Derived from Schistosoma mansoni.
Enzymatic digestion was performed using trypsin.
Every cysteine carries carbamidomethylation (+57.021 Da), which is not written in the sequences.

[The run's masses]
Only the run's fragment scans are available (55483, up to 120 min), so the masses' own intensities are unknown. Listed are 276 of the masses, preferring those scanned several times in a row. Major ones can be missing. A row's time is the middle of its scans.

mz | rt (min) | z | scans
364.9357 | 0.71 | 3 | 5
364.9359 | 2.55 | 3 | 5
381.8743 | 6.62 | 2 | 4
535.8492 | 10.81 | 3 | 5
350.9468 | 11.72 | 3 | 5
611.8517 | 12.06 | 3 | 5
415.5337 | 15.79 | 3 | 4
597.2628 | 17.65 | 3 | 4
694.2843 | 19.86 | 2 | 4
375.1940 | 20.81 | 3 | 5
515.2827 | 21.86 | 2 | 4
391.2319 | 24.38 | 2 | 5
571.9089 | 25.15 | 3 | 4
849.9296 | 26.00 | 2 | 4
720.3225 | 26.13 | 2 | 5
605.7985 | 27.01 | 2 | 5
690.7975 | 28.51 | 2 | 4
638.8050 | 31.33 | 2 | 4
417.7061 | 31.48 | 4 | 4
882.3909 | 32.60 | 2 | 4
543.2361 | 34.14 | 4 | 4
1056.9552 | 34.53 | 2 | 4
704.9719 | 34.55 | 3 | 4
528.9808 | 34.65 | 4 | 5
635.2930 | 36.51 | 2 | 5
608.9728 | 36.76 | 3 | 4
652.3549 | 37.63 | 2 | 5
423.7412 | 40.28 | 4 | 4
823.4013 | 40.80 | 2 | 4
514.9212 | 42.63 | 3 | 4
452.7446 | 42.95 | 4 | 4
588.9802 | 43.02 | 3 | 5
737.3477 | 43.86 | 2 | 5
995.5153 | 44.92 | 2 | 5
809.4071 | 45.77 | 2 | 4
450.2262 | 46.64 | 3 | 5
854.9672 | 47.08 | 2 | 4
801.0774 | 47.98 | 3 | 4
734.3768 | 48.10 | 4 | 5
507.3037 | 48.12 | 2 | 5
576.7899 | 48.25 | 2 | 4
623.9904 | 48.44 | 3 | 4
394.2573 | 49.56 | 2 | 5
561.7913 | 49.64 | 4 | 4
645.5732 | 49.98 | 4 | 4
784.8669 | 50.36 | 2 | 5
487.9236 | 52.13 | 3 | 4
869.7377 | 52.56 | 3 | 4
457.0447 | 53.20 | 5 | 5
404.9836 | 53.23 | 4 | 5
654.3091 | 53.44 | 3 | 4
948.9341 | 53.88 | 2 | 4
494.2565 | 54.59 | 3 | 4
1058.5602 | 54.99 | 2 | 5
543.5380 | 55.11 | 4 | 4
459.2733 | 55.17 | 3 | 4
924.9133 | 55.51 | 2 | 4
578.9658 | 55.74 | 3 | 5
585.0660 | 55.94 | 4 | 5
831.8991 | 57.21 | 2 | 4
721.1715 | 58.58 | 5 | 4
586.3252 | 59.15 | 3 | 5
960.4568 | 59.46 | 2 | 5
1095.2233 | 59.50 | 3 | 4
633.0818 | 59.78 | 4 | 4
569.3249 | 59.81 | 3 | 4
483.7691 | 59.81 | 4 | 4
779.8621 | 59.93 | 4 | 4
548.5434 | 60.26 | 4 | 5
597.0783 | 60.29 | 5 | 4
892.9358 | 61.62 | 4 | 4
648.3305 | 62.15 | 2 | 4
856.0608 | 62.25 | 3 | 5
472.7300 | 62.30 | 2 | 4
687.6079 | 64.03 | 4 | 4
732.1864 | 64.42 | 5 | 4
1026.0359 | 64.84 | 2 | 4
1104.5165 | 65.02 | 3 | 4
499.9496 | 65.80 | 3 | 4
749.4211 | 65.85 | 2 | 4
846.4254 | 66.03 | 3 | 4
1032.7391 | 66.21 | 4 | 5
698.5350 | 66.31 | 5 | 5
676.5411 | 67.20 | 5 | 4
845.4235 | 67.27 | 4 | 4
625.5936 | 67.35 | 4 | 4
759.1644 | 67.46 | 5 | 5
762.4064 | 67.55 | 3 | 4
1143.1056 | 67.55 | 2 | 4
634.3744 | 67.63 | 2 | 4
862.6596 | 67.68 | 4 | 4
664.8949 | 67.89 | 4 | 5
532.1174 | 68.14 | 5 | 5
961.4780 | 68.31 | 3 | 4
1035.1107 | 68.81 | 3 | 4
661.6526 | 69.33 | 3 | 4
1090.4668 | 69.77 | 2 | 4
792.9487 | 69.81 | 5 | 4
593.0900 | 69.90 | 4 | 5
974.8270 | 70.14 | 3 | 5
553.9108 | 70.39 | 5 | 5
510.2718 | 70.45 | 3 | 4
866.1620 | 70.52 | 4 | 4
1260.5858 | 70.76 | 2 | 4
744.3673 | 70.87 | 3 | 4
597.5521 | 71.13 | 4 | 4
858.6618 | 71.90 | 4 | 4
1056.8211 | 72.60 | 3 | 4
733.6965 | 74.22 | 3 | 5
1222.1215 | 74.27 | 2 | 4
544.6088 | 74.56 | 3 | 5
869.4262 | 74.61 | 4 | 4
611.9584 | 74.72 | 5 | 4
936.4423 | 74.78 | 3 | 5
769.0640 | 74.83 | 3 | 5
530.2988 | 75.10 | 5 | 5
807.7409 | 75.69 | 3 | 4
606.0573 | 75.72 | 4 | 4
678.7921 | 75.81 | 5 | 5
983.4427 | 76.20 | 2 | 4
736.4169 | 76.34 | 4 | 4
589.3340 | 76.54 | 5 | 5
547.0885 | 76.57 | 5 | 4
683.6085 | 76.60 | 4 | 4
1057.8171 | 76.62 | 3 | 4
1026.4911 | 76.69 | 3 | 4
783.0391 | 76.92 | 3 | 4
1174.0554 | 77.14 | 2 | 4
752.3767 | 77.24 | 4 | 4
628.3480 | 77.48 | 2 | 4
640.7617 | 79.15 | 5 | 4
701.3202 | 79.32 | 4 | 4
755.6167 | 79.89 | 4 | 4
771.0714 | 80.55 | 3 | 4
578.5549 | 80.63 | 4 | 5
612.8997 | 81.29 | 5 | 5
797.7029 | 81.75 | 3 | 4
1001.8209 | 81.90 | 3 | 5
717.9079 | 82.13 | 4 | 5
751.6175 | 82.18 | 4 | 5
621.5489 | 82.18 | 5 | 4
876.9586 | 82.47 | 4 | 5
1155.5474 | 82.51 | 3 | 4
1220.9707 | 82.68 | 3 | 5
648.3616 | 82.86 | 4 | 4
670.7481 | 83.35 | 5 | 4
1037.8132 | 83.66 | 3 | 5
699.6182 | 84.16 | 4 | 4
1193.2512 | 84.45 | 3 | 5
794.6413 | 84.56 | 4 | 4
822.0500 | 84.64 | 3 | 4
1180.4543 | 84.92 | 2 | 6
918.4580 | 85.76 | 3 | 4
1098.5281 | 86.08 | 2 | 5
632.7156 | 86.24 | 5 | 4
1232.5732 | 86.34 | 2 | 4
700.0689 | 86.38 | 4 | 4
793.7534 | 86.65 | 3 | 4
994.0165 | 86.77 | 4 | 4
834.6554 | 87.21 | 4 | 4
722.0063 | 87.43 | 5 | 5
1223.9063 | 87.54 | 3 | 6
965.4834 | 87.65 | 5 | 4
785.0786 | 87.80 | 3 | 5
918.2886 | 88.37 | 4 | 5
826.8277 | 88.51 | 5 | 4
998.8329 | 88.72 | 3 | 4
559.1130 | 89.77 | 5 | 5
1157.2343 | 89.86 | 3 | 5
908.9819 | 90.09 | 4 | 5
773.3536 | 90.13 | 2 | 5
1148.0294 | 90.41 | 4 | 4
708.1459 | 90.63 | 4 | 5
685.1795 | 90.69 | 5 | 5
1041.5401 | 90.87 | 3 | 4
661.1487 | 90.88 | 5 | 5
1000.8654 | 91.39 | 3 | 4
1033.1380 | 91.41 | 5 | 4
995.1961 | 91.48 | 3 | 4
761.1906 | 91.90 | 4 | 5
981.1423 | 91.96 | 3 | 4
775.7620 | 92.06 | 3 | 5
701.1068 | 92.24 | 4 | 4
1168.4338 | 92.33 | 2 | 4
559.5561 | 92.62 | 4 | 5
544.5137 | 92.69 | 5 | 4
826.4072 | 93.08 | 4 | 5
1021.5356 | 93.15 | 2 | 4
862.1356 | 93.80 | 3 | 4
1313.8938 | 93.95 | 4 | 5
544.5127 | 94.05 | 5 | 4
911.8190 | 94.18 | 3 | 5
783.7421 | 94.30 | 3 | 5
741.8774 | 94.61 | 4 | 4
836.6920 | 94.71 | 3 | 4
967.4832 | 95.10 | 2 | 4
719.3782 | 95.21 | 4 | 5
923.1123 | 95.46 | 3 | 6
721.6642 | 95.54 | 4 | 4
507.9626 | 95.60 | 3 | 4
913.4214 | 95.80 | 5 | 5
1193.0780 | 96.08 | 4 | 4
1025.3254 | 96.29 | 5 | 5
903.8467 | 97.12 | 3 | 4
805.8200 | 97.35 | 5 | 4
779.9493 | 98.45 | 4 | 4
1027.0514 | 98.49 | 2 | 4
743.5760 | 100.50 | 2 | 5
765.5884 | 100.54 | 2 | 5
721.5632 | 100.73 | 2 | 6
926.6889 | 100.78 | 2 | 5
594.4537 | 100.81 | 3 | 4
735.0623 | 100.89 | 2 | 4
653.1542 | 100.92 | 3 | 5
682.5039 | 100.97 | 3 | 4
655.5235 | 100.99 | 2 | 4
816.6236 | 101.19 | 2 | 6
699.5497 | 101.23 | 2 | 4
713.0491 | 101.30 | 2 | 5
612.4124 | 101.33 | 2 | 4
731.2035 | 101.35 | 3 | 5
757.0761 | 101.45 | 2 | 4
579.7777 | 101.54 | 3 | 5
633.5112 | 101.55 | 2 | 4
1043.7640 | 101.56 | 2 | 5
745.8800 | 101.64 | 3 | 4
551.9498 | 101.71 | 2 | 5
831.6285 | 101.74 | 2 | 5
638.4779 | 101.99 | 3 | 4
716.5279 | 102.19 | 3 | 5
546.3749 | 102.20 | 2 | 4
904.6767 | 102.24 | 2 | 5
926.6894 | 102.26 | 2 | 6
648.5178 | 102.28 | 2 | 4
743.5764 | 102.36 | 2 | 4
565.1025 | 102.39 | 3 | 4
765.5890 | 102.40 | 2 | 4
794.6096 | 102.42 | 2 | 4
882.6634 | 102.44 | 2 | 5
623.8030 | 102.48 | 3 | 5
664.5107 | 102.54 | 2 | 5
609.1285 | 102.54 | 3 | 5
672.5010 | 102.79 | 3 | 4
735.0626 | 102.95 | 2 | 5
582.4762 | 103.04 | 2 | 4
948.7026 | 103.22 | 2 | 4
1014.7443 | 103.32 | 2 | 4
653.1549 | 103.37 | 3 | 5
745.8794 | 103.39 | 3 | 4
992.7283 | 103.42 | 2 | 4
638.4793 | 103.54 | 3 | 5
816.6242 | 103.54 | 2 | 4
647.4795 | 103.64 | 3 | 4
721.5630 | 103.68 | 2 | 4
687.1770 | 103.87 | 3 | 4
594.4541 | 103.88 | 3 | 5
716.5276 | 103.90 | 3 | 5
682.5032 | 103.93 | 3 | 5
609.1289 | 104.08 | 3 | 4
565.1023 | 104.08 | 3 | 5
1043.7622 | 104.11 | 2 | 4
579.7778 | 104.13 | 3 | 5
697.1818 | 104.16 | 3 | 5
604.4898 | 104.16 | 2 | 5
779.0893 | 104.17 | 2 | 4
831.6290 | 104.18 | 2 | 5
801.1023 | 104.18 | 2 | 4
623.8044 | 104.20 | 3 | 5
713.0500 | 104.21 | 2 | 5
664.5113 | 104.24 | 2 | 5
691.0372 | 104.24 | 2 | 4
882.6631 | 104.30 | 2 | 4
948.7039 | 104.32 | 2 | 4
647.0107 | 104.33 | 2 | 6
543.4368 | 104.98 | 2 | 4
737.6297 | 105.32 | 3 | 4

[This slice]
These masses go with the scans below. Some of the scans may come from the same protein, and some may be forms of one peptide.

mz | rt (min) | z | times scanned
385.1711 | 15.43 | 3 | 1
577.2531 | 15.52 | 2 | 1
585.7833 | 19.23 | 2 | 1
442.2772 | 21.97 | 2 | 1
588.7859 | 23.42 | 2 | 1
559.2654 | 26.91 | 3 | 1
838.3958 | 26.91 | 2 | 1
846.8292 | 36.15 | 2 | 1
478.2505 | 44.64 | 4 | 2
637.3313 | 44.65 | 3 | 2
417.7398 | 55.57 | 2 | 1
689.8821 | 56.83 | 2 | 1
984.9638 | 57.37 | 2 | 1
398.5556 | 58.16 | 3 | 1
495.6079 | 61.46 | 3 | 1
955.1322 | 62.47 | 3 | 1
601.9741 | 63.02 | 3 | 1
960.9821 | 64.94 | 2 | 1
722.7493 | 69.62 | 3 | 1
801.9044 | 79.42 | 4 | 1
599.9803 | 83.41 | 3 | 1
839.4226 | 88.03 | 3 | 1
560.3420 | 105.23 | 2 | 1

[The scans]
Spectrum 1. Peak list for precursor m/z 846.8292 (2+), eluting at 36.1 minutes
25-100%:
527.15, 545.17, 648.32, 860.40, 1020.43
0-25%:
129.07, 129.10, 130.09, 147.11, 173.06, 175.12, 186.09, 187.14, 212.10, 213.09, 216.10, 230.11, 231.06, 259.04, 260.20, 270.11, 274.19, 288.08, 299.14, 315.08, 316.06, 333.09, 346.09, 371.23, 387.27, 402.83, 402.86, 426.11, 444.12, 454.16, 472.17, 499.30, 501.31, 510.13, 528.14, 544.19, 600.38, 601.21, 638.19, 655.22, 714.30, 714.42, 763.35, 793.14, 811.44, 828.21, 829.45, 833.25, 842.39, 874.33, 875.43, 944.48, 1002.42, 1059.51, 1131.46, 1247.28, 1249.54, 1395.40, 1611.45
Putative peptide: unassigned

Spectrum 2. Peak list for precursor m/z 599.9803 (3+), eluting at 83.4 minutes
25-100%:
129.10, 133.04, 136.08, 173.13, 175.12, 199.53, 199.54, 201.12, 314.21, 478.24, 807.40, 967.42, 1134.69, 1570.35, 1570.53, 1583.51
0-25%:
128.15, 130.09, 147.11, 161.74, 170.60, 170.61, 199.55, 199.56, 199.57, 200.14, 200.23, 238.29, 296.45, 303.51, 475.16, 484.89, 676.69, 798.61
Putative peptide: SLLLQYLCSEIMATR
Confidence: 0.90
Source protein: Protein FAM98B (A0A5K4FBT7)
Ions assigned: 133.04 = immonium C(cam); 136.08 = immonium Y; 173.13 = a2; 175.12 = y1; 201.12 = b2; 314.21 = b3; 478.24 = y4; 807.40 = y7; 967.42 = y8

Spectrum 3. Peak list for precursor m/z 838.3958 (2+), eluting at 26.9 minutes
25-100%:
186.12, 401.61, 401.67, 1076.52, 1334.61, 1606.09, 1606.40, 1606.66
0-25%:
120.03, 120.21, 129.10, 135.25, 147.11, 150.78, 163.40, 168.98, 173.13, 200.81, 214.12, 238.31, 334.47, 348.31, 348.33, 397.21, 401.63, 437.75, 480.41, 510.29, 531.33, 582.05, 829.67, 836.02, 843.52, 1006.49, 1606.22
Putative peptide: NVQEEATEEDIRDK
Confidence: 0.90
Source protein: RNA-binding protein 8A (G4VF55)
Ions assigned: 129.10 = y1-H2O; 147.11 = y1; 186.12 = a2; 214.12 = b2; 531.33 = y4; 1076.52 = y9; 1334.61 = y11

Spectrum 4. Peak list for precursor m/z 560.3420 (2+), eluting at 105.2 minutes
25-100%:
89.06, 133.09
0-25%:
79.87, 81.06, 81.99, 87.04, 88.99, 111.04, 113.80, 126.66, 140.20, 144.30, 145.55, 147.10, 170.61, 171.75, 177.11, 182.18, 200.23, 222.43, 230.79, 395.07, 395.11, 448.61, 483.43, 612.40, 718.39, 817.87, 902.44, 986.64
Putative peptide: none found

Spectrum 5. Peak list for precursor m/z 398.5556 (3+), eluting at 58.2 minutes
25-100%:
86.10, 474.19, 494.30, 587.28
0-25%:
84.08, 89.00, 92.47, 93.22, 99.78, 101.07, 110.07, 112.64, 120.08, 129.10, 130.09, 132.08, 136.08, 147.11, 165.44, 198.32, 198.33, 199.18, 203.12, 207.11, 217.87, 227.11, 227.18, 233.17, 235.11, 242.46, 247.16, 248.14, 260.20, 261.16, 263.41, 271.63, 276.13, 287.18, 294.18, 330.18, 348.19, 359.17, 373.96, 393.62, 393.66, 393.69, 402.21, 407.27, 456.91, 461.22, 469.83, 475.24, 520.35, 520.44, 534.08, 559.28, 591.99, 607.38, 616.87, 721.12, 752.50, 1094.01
Putative peptide: SRDDLLSFLK
Confidence: 0.99
Source protein: Protein FAM98B (A0A5K4FBT7)
Ions assigned: 84.08 = immonium K-NH3; 86.10 = immonium L/I; 120.08 = immonium F; 129.10 = y1-H2O; 130.09 = y1-NH3; 147.11 = y1; 199.18 = int. LL-CO; 207.11 = int. SF-CO; 227.11 = b2-NH3; 227.18 = int. LL; 233.17 = int. FL-CO; 235.11 = int. SF; 260.20 = y2; 261.16 = int. FL; 330.18 = int. LSF-H2O; 348.19 = int. LSF; 359.17 = b3; 407.27 = y3; 474.19 = b4; 494.30 = y4; 559.28 = a5; 587.28 = b5; 607.38 = y5

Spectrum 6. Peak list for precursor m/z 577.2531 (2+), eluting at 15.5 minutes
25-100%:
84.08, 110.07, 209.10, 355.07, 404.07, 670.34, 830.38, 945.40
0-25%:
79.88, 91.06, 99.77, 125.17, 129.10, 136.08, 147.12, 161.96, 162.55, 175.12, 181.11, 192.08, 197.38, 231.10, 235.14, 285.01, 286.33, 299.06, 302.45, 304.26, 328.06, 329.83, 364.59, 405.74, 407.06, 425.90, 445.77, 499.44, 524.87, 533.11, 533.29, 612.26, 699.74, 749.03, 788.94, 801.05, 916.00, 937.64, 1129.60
Putative peptide: AHDCHVVCR
Confidence: 0.99
Source protein: ZP domain-containing protein (G4LWV6)
Ions assigned: 110.07 = immonium H; 175.12 = y1; 181.11 = a2; 209.10 = b2; 533.29 = y4; 670.34 = y5; 830.38 = y6; 945.40 = y7

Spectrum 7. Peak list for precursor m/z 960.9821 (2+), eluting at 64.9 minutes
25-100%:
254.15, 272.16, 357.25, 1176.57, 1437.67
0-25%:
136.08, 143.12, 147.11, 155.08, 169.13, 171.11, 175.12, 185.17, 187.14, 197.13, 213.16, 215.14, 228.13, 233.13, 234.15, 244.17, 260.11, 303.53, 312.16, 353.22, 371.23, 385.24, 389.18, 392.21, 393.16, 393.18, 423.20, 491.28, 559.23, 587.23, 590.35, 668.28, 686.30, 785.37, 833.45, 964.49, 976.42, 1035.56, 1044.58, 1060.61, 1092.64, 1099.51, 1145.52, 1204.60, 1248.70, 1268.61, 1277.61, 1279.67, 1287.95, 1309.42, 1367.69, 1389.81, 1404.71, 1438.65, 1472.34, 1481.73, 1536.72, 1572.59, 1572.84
Putative peptide: ITGIVCTPDMGWVVSASK
Confidence: 0.99
Source protein: Putative wd-repeat protein (A0A3Q0KGU6)
Ions assigned: 143.12 = int. GI-CO; 147.11 = y1; 171.11 = int. GI; 185.17 = int. IV-CO; 187.14 = a2; 197.13 = b2-H2O; 213.16 = int. IV; 215.14 = b2; 234.15 = y2; 244.17 = a3; 254.15 = b3-H2O; 260.11 = int. VC; 272.16 = b3; 357.25 = a4; 371.23 = int. TGIV; 385.24 = b4; 392.21 = y4; 491.28 = y5; 587.23 = int. PDMGW; 590.35 = y6; 686.30 = int. PDMGWV; 833.45 = y8; 964.49 = y9; 1145.52 = b11; 1176.57 = y11; 1277.61 = y12; 1536.72 = y14

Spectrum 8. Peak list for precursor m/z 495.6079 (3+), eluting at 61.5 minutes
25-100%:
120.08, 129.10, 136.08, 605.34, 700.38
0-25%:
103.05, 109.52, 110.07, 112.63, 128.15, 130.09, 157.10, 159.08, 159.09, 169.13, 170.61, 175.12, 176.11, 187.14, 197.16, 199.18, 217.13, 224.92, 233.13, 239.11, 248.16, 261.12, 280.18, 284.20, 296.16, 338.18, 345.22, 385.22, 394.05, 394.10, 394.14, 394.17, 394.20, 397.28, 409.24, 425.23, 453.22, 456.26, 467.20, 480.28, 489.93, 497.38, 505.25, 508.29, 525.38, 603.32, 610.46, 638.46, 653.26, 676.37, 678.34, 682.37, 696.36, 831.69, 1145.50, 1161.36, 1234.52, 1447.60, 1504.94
Putative peptide: SPPTLAELAPYVAR
Confidence: 0.90
Source protein: ZP domain-containing protein (G4LWV6)
Ions assigned: 136.08 = immonium Y; 157.10 = a2; 175.12 = y1; 296.16 = int. PPT; 345.22 = y3; 409.24 = int. PPTL; 480.28 = int. PPTLA; 489.93 = precursor-NH3+++; 508.29 = y4; 605.34 = y5; 676.37 = y6; 678.34 = b7-H2O; 696.36 = b7

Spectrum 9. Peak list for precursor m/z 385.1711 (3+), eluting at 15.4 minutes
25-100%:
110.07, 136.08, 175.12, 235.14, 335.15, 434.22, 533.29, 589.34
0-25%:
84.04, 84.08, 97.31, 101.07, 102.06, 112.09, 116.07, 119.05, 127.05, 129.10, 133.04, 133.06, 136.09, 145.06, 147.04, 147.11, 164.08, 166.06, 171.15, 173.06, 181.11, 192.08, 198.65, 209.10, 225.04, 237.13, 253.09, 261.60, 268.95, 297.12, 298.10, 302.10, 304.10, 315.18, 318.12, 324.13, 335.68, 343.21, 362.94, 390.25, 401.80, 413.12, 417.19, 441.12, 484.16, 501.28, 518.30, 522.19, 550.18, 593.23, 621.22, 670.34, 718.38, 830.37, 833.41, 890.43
Same neutral mass as scan 6, at another charge and at about the same time. Recurring here: scan 6's b2, y1, y4, y5 and y6.
Putative peptide: AHDCHVVCR
Confidence: 0.99
Source protein: ZP domain-containing protein (G4LWV6)
Ions assigned: 110.07 = immonium H; 112.09 = immonium R-NH3; 133.04 = immonium C(cam); 175.12 = y1; 181.11 = a2; 209.10 = b2; 237.13 = int. HV; 253.09 = int. HD; 298.10 = int. CH; 318.12 = y2-NH3; 324.13 = b3; 335.15 = y2; 335.68 = y5++; 413.12 = int. HDC; 417.19 = y3-NH3; 434.22 = y3; 484.16 = b4; 533.29 = y4; 550.18 = int. HDCH; 593.23 = a5; 621.22 = b5; 670.34 = y5; 830.37 = y6

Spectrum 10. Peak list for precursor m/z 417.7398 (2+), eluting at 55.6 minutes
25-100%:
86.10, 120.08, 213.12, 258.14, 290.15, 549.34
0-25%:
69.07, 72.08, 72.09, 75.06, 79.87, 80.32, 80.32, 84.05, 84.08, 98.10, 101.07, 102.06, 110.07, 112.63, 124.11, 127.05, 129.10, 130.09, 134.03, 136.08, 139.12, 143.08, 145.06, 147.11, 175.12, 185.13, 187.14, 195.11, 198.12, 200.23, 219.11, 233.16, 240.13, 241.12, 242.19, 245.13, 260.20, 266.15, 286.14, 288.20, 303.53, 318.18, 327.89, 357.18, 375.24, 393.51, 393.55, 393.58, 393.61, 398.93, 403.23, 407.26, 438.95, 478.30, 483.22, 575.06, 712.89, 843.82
Putative peptide: NELAFIK
Confidence: 0.70
Alternatives: NEIFALK 0.10; other 0.20
More than one sequence is compatible with the scan.
Source protein: Protein phosphatase 1 regulatory subunit 36 (A0A3Q0KL45), if the peptide is right
Ions assigned under the best match: 84.05 = immonium E-H2O; 84.08 = immonium K-NH3; 86.10 = immonium L/I; 102.06 = immonium E; 120.08 = immonium F; 129.10 = y1-H2O; 130.09 = y1-NH3; 147.11 = y1; 242.19 = y2-H2O; 260.20 = y2; 357.18 = b3; 407.26 = y3; 478.30 = y4

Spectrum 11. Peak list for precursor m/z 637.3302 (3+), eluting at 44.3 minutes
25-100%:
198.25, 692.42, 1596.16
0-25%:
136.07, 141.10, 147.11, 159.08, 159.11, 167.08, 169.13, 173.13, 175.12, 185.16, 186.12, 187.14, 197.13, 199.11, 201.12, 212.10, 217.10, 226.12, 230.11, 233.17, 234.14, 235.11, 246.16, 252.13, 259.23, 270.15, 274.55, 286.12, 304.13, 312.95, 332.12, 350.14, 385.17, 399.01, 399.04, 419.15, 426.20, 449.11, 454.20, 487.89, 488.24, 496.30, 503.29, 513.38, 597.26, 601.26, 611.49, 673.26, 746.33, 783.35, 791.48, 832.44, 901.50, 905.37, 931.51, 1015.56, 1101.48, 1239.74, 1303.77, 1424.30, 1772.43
Putative peptide: EYSHSSVDLTVPVLHAR
Confidence: 0.90
Source protein: NADH dehydrogenase [ubiquinone] 1 alpha subcomplex subunit 6 (c4297_g1_i1, A0A146MHS2)
Ions assigned: 175.12 = y1; 246.16 = y2; 496.30 = y4; 673.26 = b6-H2O; 692.42 = y6; 905.37 = b8; 1101.48 = b10-H2O

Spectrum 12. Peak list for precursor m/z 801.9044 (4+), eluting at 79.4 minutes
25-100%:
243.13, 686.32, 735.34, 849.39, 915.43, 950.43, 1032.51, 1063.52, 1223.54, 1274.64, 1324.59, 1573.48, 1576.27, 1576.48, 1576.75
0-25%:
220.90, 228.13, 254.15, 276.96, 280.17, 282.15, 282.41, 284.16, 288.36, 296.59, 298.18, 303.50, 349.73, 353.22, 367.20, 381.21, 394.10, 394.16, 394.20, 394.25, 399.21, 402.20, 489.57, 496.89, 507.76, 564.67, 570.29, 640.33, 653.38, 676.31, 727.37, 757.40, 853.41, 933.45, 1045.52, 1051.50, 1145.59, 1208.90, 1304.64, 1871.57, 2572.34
Putative peptide: DTGKFWPTVIELLPSPVTCITYSAESHR
Confidence: 0.90
Source protein: Putative wd-repeat protein (A0A3Q0KGU6)
Ions assigned: 243.13 = int. IE; 280.17 = int. PTV-H2O; 282.15 = int. PSP; 284.16 = int. SPV; 298.18 = int. PTV; 381.21 = int. PSPV; 399.21 = y3; 402.20 = b4; 507.76 = b9-H2O++; 686.32 = y6; 735.34 = b6; 849.39 = y7; 915.43 = b8-H2O; 933.45 = b8; 950.43 = y8; 1032.51 = b9; 1063.52 = y9; 1145.59 = b10; 1223.54 = y10; 1274.64 = b11; 1324.59 = y11

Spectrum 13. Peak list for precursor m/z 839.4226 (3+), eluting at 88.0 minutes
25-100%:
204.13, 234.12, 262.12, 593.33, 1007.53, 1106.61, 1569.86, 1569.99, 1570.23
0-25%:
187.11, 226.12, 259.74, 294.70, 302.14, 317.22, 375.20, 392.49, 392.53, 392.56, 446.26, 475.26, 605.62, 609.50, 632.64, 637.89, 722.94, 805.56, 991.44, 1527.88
Putative peptide: NFLEKDNEFSSVVSDLVFELGK
Confidence: 0.90
Source protein: Protein FAM98B (A0A5K4FBT7)
Ions assigned: 187.11 = y2-NH3; 204.13 = y2; 234.12 = a2; 262.12 = b2; 317.22 = y3; 375.20 = b3; 446.26 = y4; 475.26 = int. DLVF; 593.33 = y5; 1007.53 = y9; 1106.61 = y10

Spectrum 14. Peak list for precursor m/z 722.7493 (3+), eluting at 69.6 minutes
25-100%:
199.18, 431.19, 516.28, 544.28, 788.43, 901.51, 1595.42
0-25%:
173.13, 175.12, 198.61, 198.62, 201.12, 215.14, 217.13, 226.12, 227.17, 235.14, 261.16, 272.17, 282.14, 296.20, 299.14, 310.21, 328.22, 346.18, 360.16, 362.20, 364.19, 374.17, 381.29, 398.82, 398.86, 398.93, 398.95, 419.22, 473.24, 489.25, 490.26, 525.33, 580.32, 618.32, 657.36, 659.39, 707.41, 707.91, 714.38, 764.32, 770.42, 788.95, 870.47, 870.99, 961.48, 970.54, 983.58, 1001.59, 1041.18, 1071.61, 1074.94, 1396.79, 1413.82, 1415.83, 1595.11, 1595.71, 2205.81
Putative peptide: ILTVYYPTTISYLLPRPR
Confidence: 0.99
Source protein: ZP domain-containing protein (G4LWV6)
Ions assigned: 175.12 = y1; 199.18 = a2; 227.17 = b2; 272.17 = y2; 310.21 = b3-H2O; 328.22 = b3; 346.18 = int. TVY-H2O; 364.19 = int. TVY; 525.33 = y4; 707.41 = y12++; 788.95 = y13++; 870.47 = y14++; 970.54 = y16++; 983.58 = y8-H2O; 1001.59 = y8; 1396.79 = y12-NH3; 1413.82 = y12

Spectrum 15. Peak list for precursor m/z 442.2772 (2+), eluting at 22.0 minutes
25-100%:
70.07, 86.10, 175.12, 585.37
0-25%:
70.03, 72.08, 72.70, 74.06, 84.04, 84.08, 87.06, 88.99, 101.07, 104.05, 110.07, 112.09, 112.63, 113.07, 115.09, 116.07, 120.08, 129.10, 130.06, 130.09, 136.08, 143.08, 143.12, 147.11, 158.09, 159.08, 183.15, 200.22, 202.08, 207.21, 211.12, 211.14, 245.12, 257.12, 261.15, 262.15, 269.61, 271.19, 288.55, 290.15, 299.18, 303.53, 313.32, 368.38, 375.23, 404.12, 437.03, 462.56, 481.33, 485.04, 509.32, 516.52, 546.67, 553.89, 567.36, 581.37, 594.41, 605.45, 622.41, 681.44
Putative peptide: AARPILSR
Confidence: 0.99
Source protein: NADH dehydrogenase [ubiquinone] 1 alpha subcomplex subunit 6 (c4297_g1_i1, A0A146MHS2)
Ions assigned: 70.07 = immonium P; 86.10 = immonium L/I; 112.09 = immonium R-NH3; 115.09 = a2; 143.08 = b2; 158.09 = y1-NH3; 175.12 = y1; 183.15 = int. PI-CO; 211.14 = int. PI; 245.12 = y2-NH3; 262.15 = y2; 271.19 = a3; 299.18 = b3; 375.23 = y3; 481.33 = a5; 509.32 = b5; 567.36 = y5-H2O; 585.37 = y5; 594.41 = a6; 622.41 = b6

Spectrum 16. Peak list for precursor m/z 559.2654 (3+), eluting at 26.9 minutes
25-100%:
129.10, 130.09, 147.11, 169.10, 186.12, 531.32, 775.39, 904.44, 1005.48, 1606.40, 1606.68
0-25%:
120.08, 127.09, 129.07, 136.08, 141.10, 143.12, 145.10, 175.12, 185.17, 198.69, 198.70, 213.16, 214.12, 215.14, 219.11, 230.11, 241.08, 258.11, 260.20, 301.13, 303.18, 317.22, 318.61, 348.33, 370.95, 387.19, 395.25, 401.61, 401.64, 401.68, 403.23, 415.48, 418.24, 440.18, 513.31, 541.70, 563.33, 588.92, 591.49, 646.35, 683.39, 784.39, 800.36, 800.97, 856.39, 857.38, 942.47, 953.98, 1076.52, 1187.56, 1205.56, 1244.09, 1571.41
Same neutral mass as scan 3, in a different charge state and at about the same time. Recurring here: that scan's b2, y1, y4 and y9.
Putative peptide: NVQEEATEEDIRDK
Confidence: 0.99
Source protein: RNA-binding protein 8A (G4VF55)
Ions assigned: 129.10 = y1-H2O; 130.09 = y1-NH3; 147.11 = y1; 186.12 = a2; 214.12 = b2; 230.11 = int. QE-CO; 258.11 = int. QE; 418.24 = y3; 513.31 = y4-H2O; 531.32 = y4; 646.35 = y5; 775.39 = y6; 904.44 = y7; 1005.48 = y8; 1076.52 = y9; 1187.56 = y10-H2O; 1205.56 = y10

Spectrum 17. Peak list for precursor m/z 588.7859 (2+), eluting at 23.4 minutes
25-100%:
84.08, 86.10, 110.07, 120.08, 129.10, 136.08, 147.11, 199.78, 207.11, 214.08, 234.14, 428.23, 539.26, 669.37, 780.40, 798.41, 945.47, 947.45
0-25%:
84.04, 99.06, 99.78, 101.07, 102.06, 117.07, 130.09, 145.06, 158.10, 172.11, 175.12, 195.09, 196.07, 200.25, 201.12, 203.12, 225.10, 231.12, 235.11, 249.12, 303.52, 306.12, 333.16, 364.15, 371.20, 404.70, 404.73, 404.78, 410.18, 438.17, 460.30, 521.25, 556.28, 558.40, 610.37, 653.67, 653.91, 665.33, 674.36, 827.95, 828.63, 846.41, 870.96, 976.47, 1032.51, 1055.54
Putative peptide: GSSFELQGHSK
Confidence: 0.99
Source protein: Putative wd-repeat protein (A0A3Q0KGU6)
Ions assigned: 84.04 = immonium E-H2O; 84.08 = immonium K-NH3; 86.10 = immonium L/I; 101.07 = immonium Q; 102.06 = immonium E; 110.07 = immonium H; 117.07 = a2; 120.08 = immonium F; 129.10 = y1-H2O; 130.09 = y1-NH3; 145.06 = b2; 147.11 = y1; 195.09 = int. GH; 207.11 = int. SF-CO; 214.08 = b3-H2O; 225.10 = int. HS; 234.14 = y2; 235.11 = int. SF; 364.15 = int. SFE; 371.20 = y3; 410.18 = int. QGHS; 428.23 = y4; 539.26 = y5-NH3; 556.28 = y5; 669.37 = y6; 780.40 = y7-H2O; 798.41 = y7; 945.47 = y8; 1032.51 = y9

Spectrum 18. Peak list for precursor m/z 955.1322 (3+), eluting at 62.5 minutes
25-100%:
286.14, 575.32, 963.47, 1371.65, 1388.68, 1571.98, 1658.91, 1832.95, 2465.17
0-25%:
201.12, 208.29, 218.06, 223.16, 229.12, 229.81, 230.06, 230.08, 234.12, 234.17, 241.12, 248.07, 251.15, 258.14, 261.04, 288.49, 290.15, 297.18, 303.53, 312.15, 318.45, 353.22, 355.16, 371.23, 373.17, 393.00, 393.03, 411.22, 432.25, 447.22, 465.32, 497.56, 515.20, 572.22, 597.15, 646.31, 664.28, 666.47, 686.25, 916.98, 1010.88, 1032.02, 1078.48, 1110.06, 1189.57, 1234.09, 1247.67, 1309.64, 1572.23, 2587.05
Putative peptide: IDGLSCGVNDAIFIPGRDSIVTGSEDR
Confidence: 0.90
Source protein: Putative wd-repeat protein (A0A3Q0KGU6)
Ions assigned: 201.12 = a2; 218.06 = int. CG; 229.12 = b2; 230.06 = int. SC-H2O; 230.08 = int. ND; 248.07 = int. SC; 258.14 = a3; 286.14 = b3; 290.15 = y2; 371.23 = int. IVTG; 373.17 = int. DGLS; 447.22 = int. DAIF; 664.28 = y6; 916.98 = y17++; 963.47 = y9; 1189.57 = y22++; 1309.64 = y25-NH3++; 1371.65 = y13-NH3; 1388.68 = y13; 1832.95 = y17; 2465.17 = y23

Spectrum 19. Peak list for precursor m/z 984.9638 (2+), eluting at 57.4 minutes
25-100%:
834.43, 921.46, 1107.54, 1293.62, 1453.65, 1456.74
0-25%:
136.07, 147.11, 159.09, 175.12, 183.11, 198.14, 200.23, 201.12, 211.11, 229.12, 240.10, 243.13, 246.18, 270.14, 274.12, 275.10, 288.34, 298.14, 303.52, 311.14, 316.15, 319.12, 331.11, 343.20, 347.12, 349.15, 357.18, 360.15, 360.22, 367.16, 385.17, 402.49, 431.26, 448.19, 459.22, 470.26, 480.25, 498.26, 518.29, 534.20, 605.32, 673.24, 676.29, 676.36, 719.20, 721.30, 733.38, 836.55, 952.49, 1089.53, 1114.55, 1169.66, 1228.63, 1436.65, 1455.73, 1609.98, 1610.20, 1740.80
Putative peptide: EVSSICWWSTGASSANVK
Confidence: 0.99
Source protein: Putative wd-repeat protein (A0A3Q0KGU6)
Ions assigned: 147.11 = y1; 159.09 = immonium W; 201.12 = a2; 211.11 = b2-H2O; 229.12 = b2; 246.18 = y2; 274.12 = int. IC; 298.14 = b3-H2O; 316.15 = b3; 319.12 = int. CW-CO; 343.20 = y3-NH3; 347.12 = int. CW; 360.15 = int. SSAN; 360.22 = y3; 385.17 = b4-H2O; 431.26 = y4; 498.26 = b5-H2O; 518.29 = y5; 605.32 = y6; 676.29 = b6; 676.36 = y7; 733.38 = y8; 834.43 = y9; 921.46 = y10; 1089.53 = y11-H2O; 1107.54 = y11; 1293.62 = y12; 1453.65 = y13; 1740.80 = y16

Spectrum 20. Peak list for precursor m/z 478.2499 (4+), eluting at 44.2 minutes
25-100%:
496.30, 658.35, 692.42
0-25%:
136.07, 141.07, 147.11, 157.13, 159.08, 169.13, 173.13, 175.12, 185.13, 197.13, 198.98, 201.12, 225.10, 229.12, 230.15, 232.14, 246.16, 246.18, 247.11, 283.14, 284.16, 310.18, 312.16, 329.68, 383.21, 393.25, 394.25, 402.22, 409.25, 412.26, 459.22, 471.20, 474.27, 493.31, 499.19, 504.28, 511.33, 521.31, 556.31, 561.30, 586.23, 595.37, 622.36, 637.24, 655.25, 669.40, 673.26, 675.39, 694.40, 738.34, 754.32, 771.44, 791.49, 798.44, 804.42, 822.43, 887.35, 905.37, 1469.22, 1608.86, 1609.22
Same neutral mass as scan 11, at another charge and at about the same time. Recurring here: scan 11's b8, y1, y2, y4 and y6.
Putative peptide: EYSHSSVDLTVPVLHAR
Confidence: 0.99
Source protein: NADH dehydrogenase [ubiquinone] 1 alpha subcomplex subunit 6 (c4297_g1_i1, A0A146MHS2)
Ions assigned: 136.07 = immonium Y; 175.12 = y1; 246.16 = y2; 383.21 = y3; 496.30 = y4; 499.19 = b4-H2O; 586.23 = b5-H2O; 595.37 = y5; 673.26 = b6-H2O; 675.39 = y6-NH3; 692.42 = y6; 791.49 = y7; 887.35 = b8-H2O; 905.37 = b8

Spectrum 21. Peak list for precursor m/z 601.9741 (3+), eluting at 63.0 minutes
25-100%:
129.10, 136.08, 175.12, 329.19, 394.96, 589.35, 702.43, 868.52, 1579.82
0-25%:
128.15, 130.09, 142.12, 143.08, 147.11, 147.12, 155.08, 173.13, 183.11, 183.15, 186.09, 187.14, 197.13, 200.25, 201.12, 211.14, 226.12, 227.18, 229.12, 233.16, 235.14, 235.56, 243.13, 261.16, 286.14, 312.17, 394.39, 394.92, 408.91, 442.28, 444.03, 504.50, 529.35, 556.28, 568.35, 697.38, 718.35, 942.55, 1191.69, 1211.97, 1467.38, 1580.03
Against scan 18, this peptide measures about 1059.47 Da lighter. Recurring here: that scan's b2 and b3. Moved by the same mass: that scan's y13 to 329.19 (y3 here).
Putative peptide: IDGLSCGVNDAIFIPGR
Confidence: 0.90
Source protein: Putative wd-repeat protein (A0A3Q0KGU6)
Ions assigned: 175.12 = y1; 201.12 = a2; 229.12 = b2; 286.14 = b3; 312.17 = y3-NH3; 329.19 = y3; 442.28 = y4; 589.35 = y5; 702.43 = y6

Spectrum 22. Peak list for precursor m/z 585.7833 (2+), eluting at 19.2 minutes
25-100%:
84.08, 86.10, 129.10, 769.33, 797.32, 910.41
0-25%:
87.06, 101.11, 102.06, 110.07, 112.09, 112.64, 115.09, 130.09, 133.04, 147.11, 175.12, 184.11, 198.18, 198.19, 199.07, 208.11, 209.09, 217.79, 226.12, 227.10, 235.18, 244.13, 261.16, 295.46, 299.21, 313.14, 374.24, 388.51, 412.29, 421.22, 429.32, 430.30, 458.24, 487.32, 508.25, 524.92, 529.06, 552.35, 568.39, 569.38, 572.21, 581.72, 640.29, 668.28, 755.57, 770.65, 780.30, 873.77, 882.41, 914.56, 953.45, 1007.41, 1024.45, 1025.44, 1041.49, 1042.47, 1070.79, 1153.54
Putative peptide: RYTSCELNK
Confidence: 0.99
Source protein: Protein FAM98B (A0A5K4FBT7)
Ions assigned: 84.08 = immonium K-NH3; 86.10 = immonium L/I; 87.06 = immonium N; 101.11 = immonium K; 102.06 = immonium E; 112.09 = immonium R-NH3; 129.10 = y1-H2O; 130.09 = y1-NH3; 133.04 = immonium C(cam); 147.11 = y1; 244.13 = y2-NH3; 261.16 = y2; 374.24 = y3; 421.22 = b3; 508.25 = b4; 640.29 = a5; 668.28 = b5; 769.33 = a6; 780.30 = b6-NH3; 797.32 = b6; 882.41 = a7; 910.41 = b7; 1024.45 = b8

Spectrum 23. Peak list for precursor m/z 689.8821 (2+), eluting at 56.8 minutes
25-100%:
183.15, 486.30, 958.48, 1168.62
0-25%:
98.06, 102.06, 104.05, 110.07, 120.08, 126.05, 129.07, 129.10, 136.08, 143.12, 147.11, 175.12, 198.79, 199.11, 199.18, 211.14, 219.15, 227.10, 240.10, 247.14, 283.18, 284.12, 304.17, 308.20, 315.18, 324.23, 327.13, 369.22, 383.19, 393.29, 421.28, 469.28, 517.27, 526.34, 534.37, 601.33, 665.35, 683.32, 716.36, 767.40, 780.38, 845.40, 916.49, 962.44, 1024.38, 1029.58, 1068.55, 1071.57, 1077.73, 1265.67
Putative peptide: LPPLIEDDPITR
Confidence: 0.99
Source protein: ZP domain-containing protein (G4LWV6)
Ions assigned: 102.06 = immonium E; 175.12 = y1; 183.15 = a2; 211.14 = b2; 308.20 = b3; 324.23 = int. PLI; 393.29 = a4; 421.28 = b4; 469.28 = y4-NH3; 486.30 = y4; 534.37 = b5; 601.33 = y5; 665.35 = int. PPLIED; 683.32 = int. PLIEDD; 716.36 = y6; 845.40 = y7; 958.48 = y8; 1071.57 = y9; 1168.62 = y10; 1265.67 = y11

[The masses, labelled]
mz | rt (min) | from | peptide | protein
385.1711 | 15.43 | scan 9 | AHDCHVVCR | ZP domain-containing protein (G4LWV6)
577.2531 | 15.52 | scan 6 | AHDCHVVCR | ZP domain-containing protein (G4LWV6)
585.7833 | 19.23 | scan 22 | RYTSCELNK | Protein FAM98B (A0A5K4FBT7)
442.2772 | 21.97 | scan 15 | AARPILSR | NADH dehydrogenase [ubiquinone] 1 alpha subcomplex subunit 6 (A0A146MHS2)
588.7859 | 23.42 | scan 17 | GSSFELQGHSK | Putative wd-repeat protein (A0A3Q0KGU6)
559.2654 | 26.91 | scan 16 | NVQEEATEEDIRDK | RNA-binding protein 8A (G4VF55)
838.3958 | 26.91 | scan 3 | NVQEEATEEDIRDK | RNA-binding protein 8A (G4VF55)
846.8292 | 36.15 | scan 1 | unassigned | -
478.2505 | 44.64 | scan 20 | EYSHSSVDLTVPVLHAR | NADH dehydrogenase [ubiquinone] 1 alpha subcomplex subunit 6 (A0A146MHS2)
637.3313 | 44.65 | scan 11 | EYSHSSVDLTVPVLHAR | NADH dehydrogenase [ubiquinone] 1 alpha subcomplex subunit 6 (A0A146MHS2)
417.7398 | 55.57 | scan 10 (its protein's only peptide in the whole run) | NELAFIK (uncertain) | Protein phosphatase 1 regulatory subunit 36 (A0A3Q0KL45), if the peptide is right (rests on one peptide)
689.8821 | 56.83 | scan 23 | LPPLIEDDPITR | ZP domain-containing protein (G4LWV6)
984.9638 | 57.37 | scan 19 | EVSSICWWSTGASSANVK | Putative wd-repeat protein (A0A3Q0KGU6)
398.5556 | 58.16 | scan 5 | SRDDLLSFLK | Protein FAM98B (A0A5K4FBT7)
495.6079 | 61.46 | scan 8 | SPPTLAELAPYVAR | ZP domain-containing protein (G4LWV6)
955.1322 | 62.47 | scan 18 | IDGLSCGVNDAIFIPGRDSIVTGSEDR | Putative wd-repeat protein (A0A3Q0KGU6)
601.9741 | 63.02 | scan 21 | IDGLSCGVNDAIFIPGR | Putative wd-repeat protein (A0A3Q0KGU6)
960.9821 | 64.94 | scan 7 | ITGIVCTPDMGWVVSASK | Putative wd-repeat protein (A0A3Q0KGU6)
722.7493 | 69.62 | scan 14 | ILTVYYPTTISYLLPRPR | ZP domain-containing protein (G4LWV6)
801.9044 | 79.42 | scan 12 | DTGKFWPTVIELLPSPVTCITYSAESHR | Putative wd-repeat protein (A0A3Q0KGU6)
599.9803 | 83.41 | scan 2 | SLLLQYLCSEIMATR | Protein FAM98B (A0A5K4FBT7)
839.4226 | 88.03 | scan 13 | NFLEKDNEFSSVVSDLVFELGK | Protein FAM98B (A0A5K4FBT7)
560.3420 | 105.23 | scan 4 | unassigned | -

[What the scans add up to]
- Scans 2, 5, 13 and 22: 4 peptides of Protein FAM98B (A0A5K4FBT7). These scans cover residues 5-14, 24-45, 99-113 and 290-298 of its 500 residues.
- Scans 6, 8, 9, 14 and 23: 4 peptides of ZP domain-containing protein (G4LWV6). These scans cover residues 232-245, 276-284, 293-310 and 360-371 of its 780 residues.
- Scans 7, 12, 17, 18, 19 and 21: 6 peptides of Putative wd-repeat protein (A0A3Q0KGU6). These scans cover residues 21-47, 56-83, 118-135 and 238-266 of its 421 residues.
- Scans 11, 15 and 20: 2 peptides of NADH dehydrogenase [ubiquinone] 1 alpha subcomplex subunit 6 (c4297_g1_i1, A0A146MHS2). These scans cover residues 6-13 and 39-55 of its 121 residues.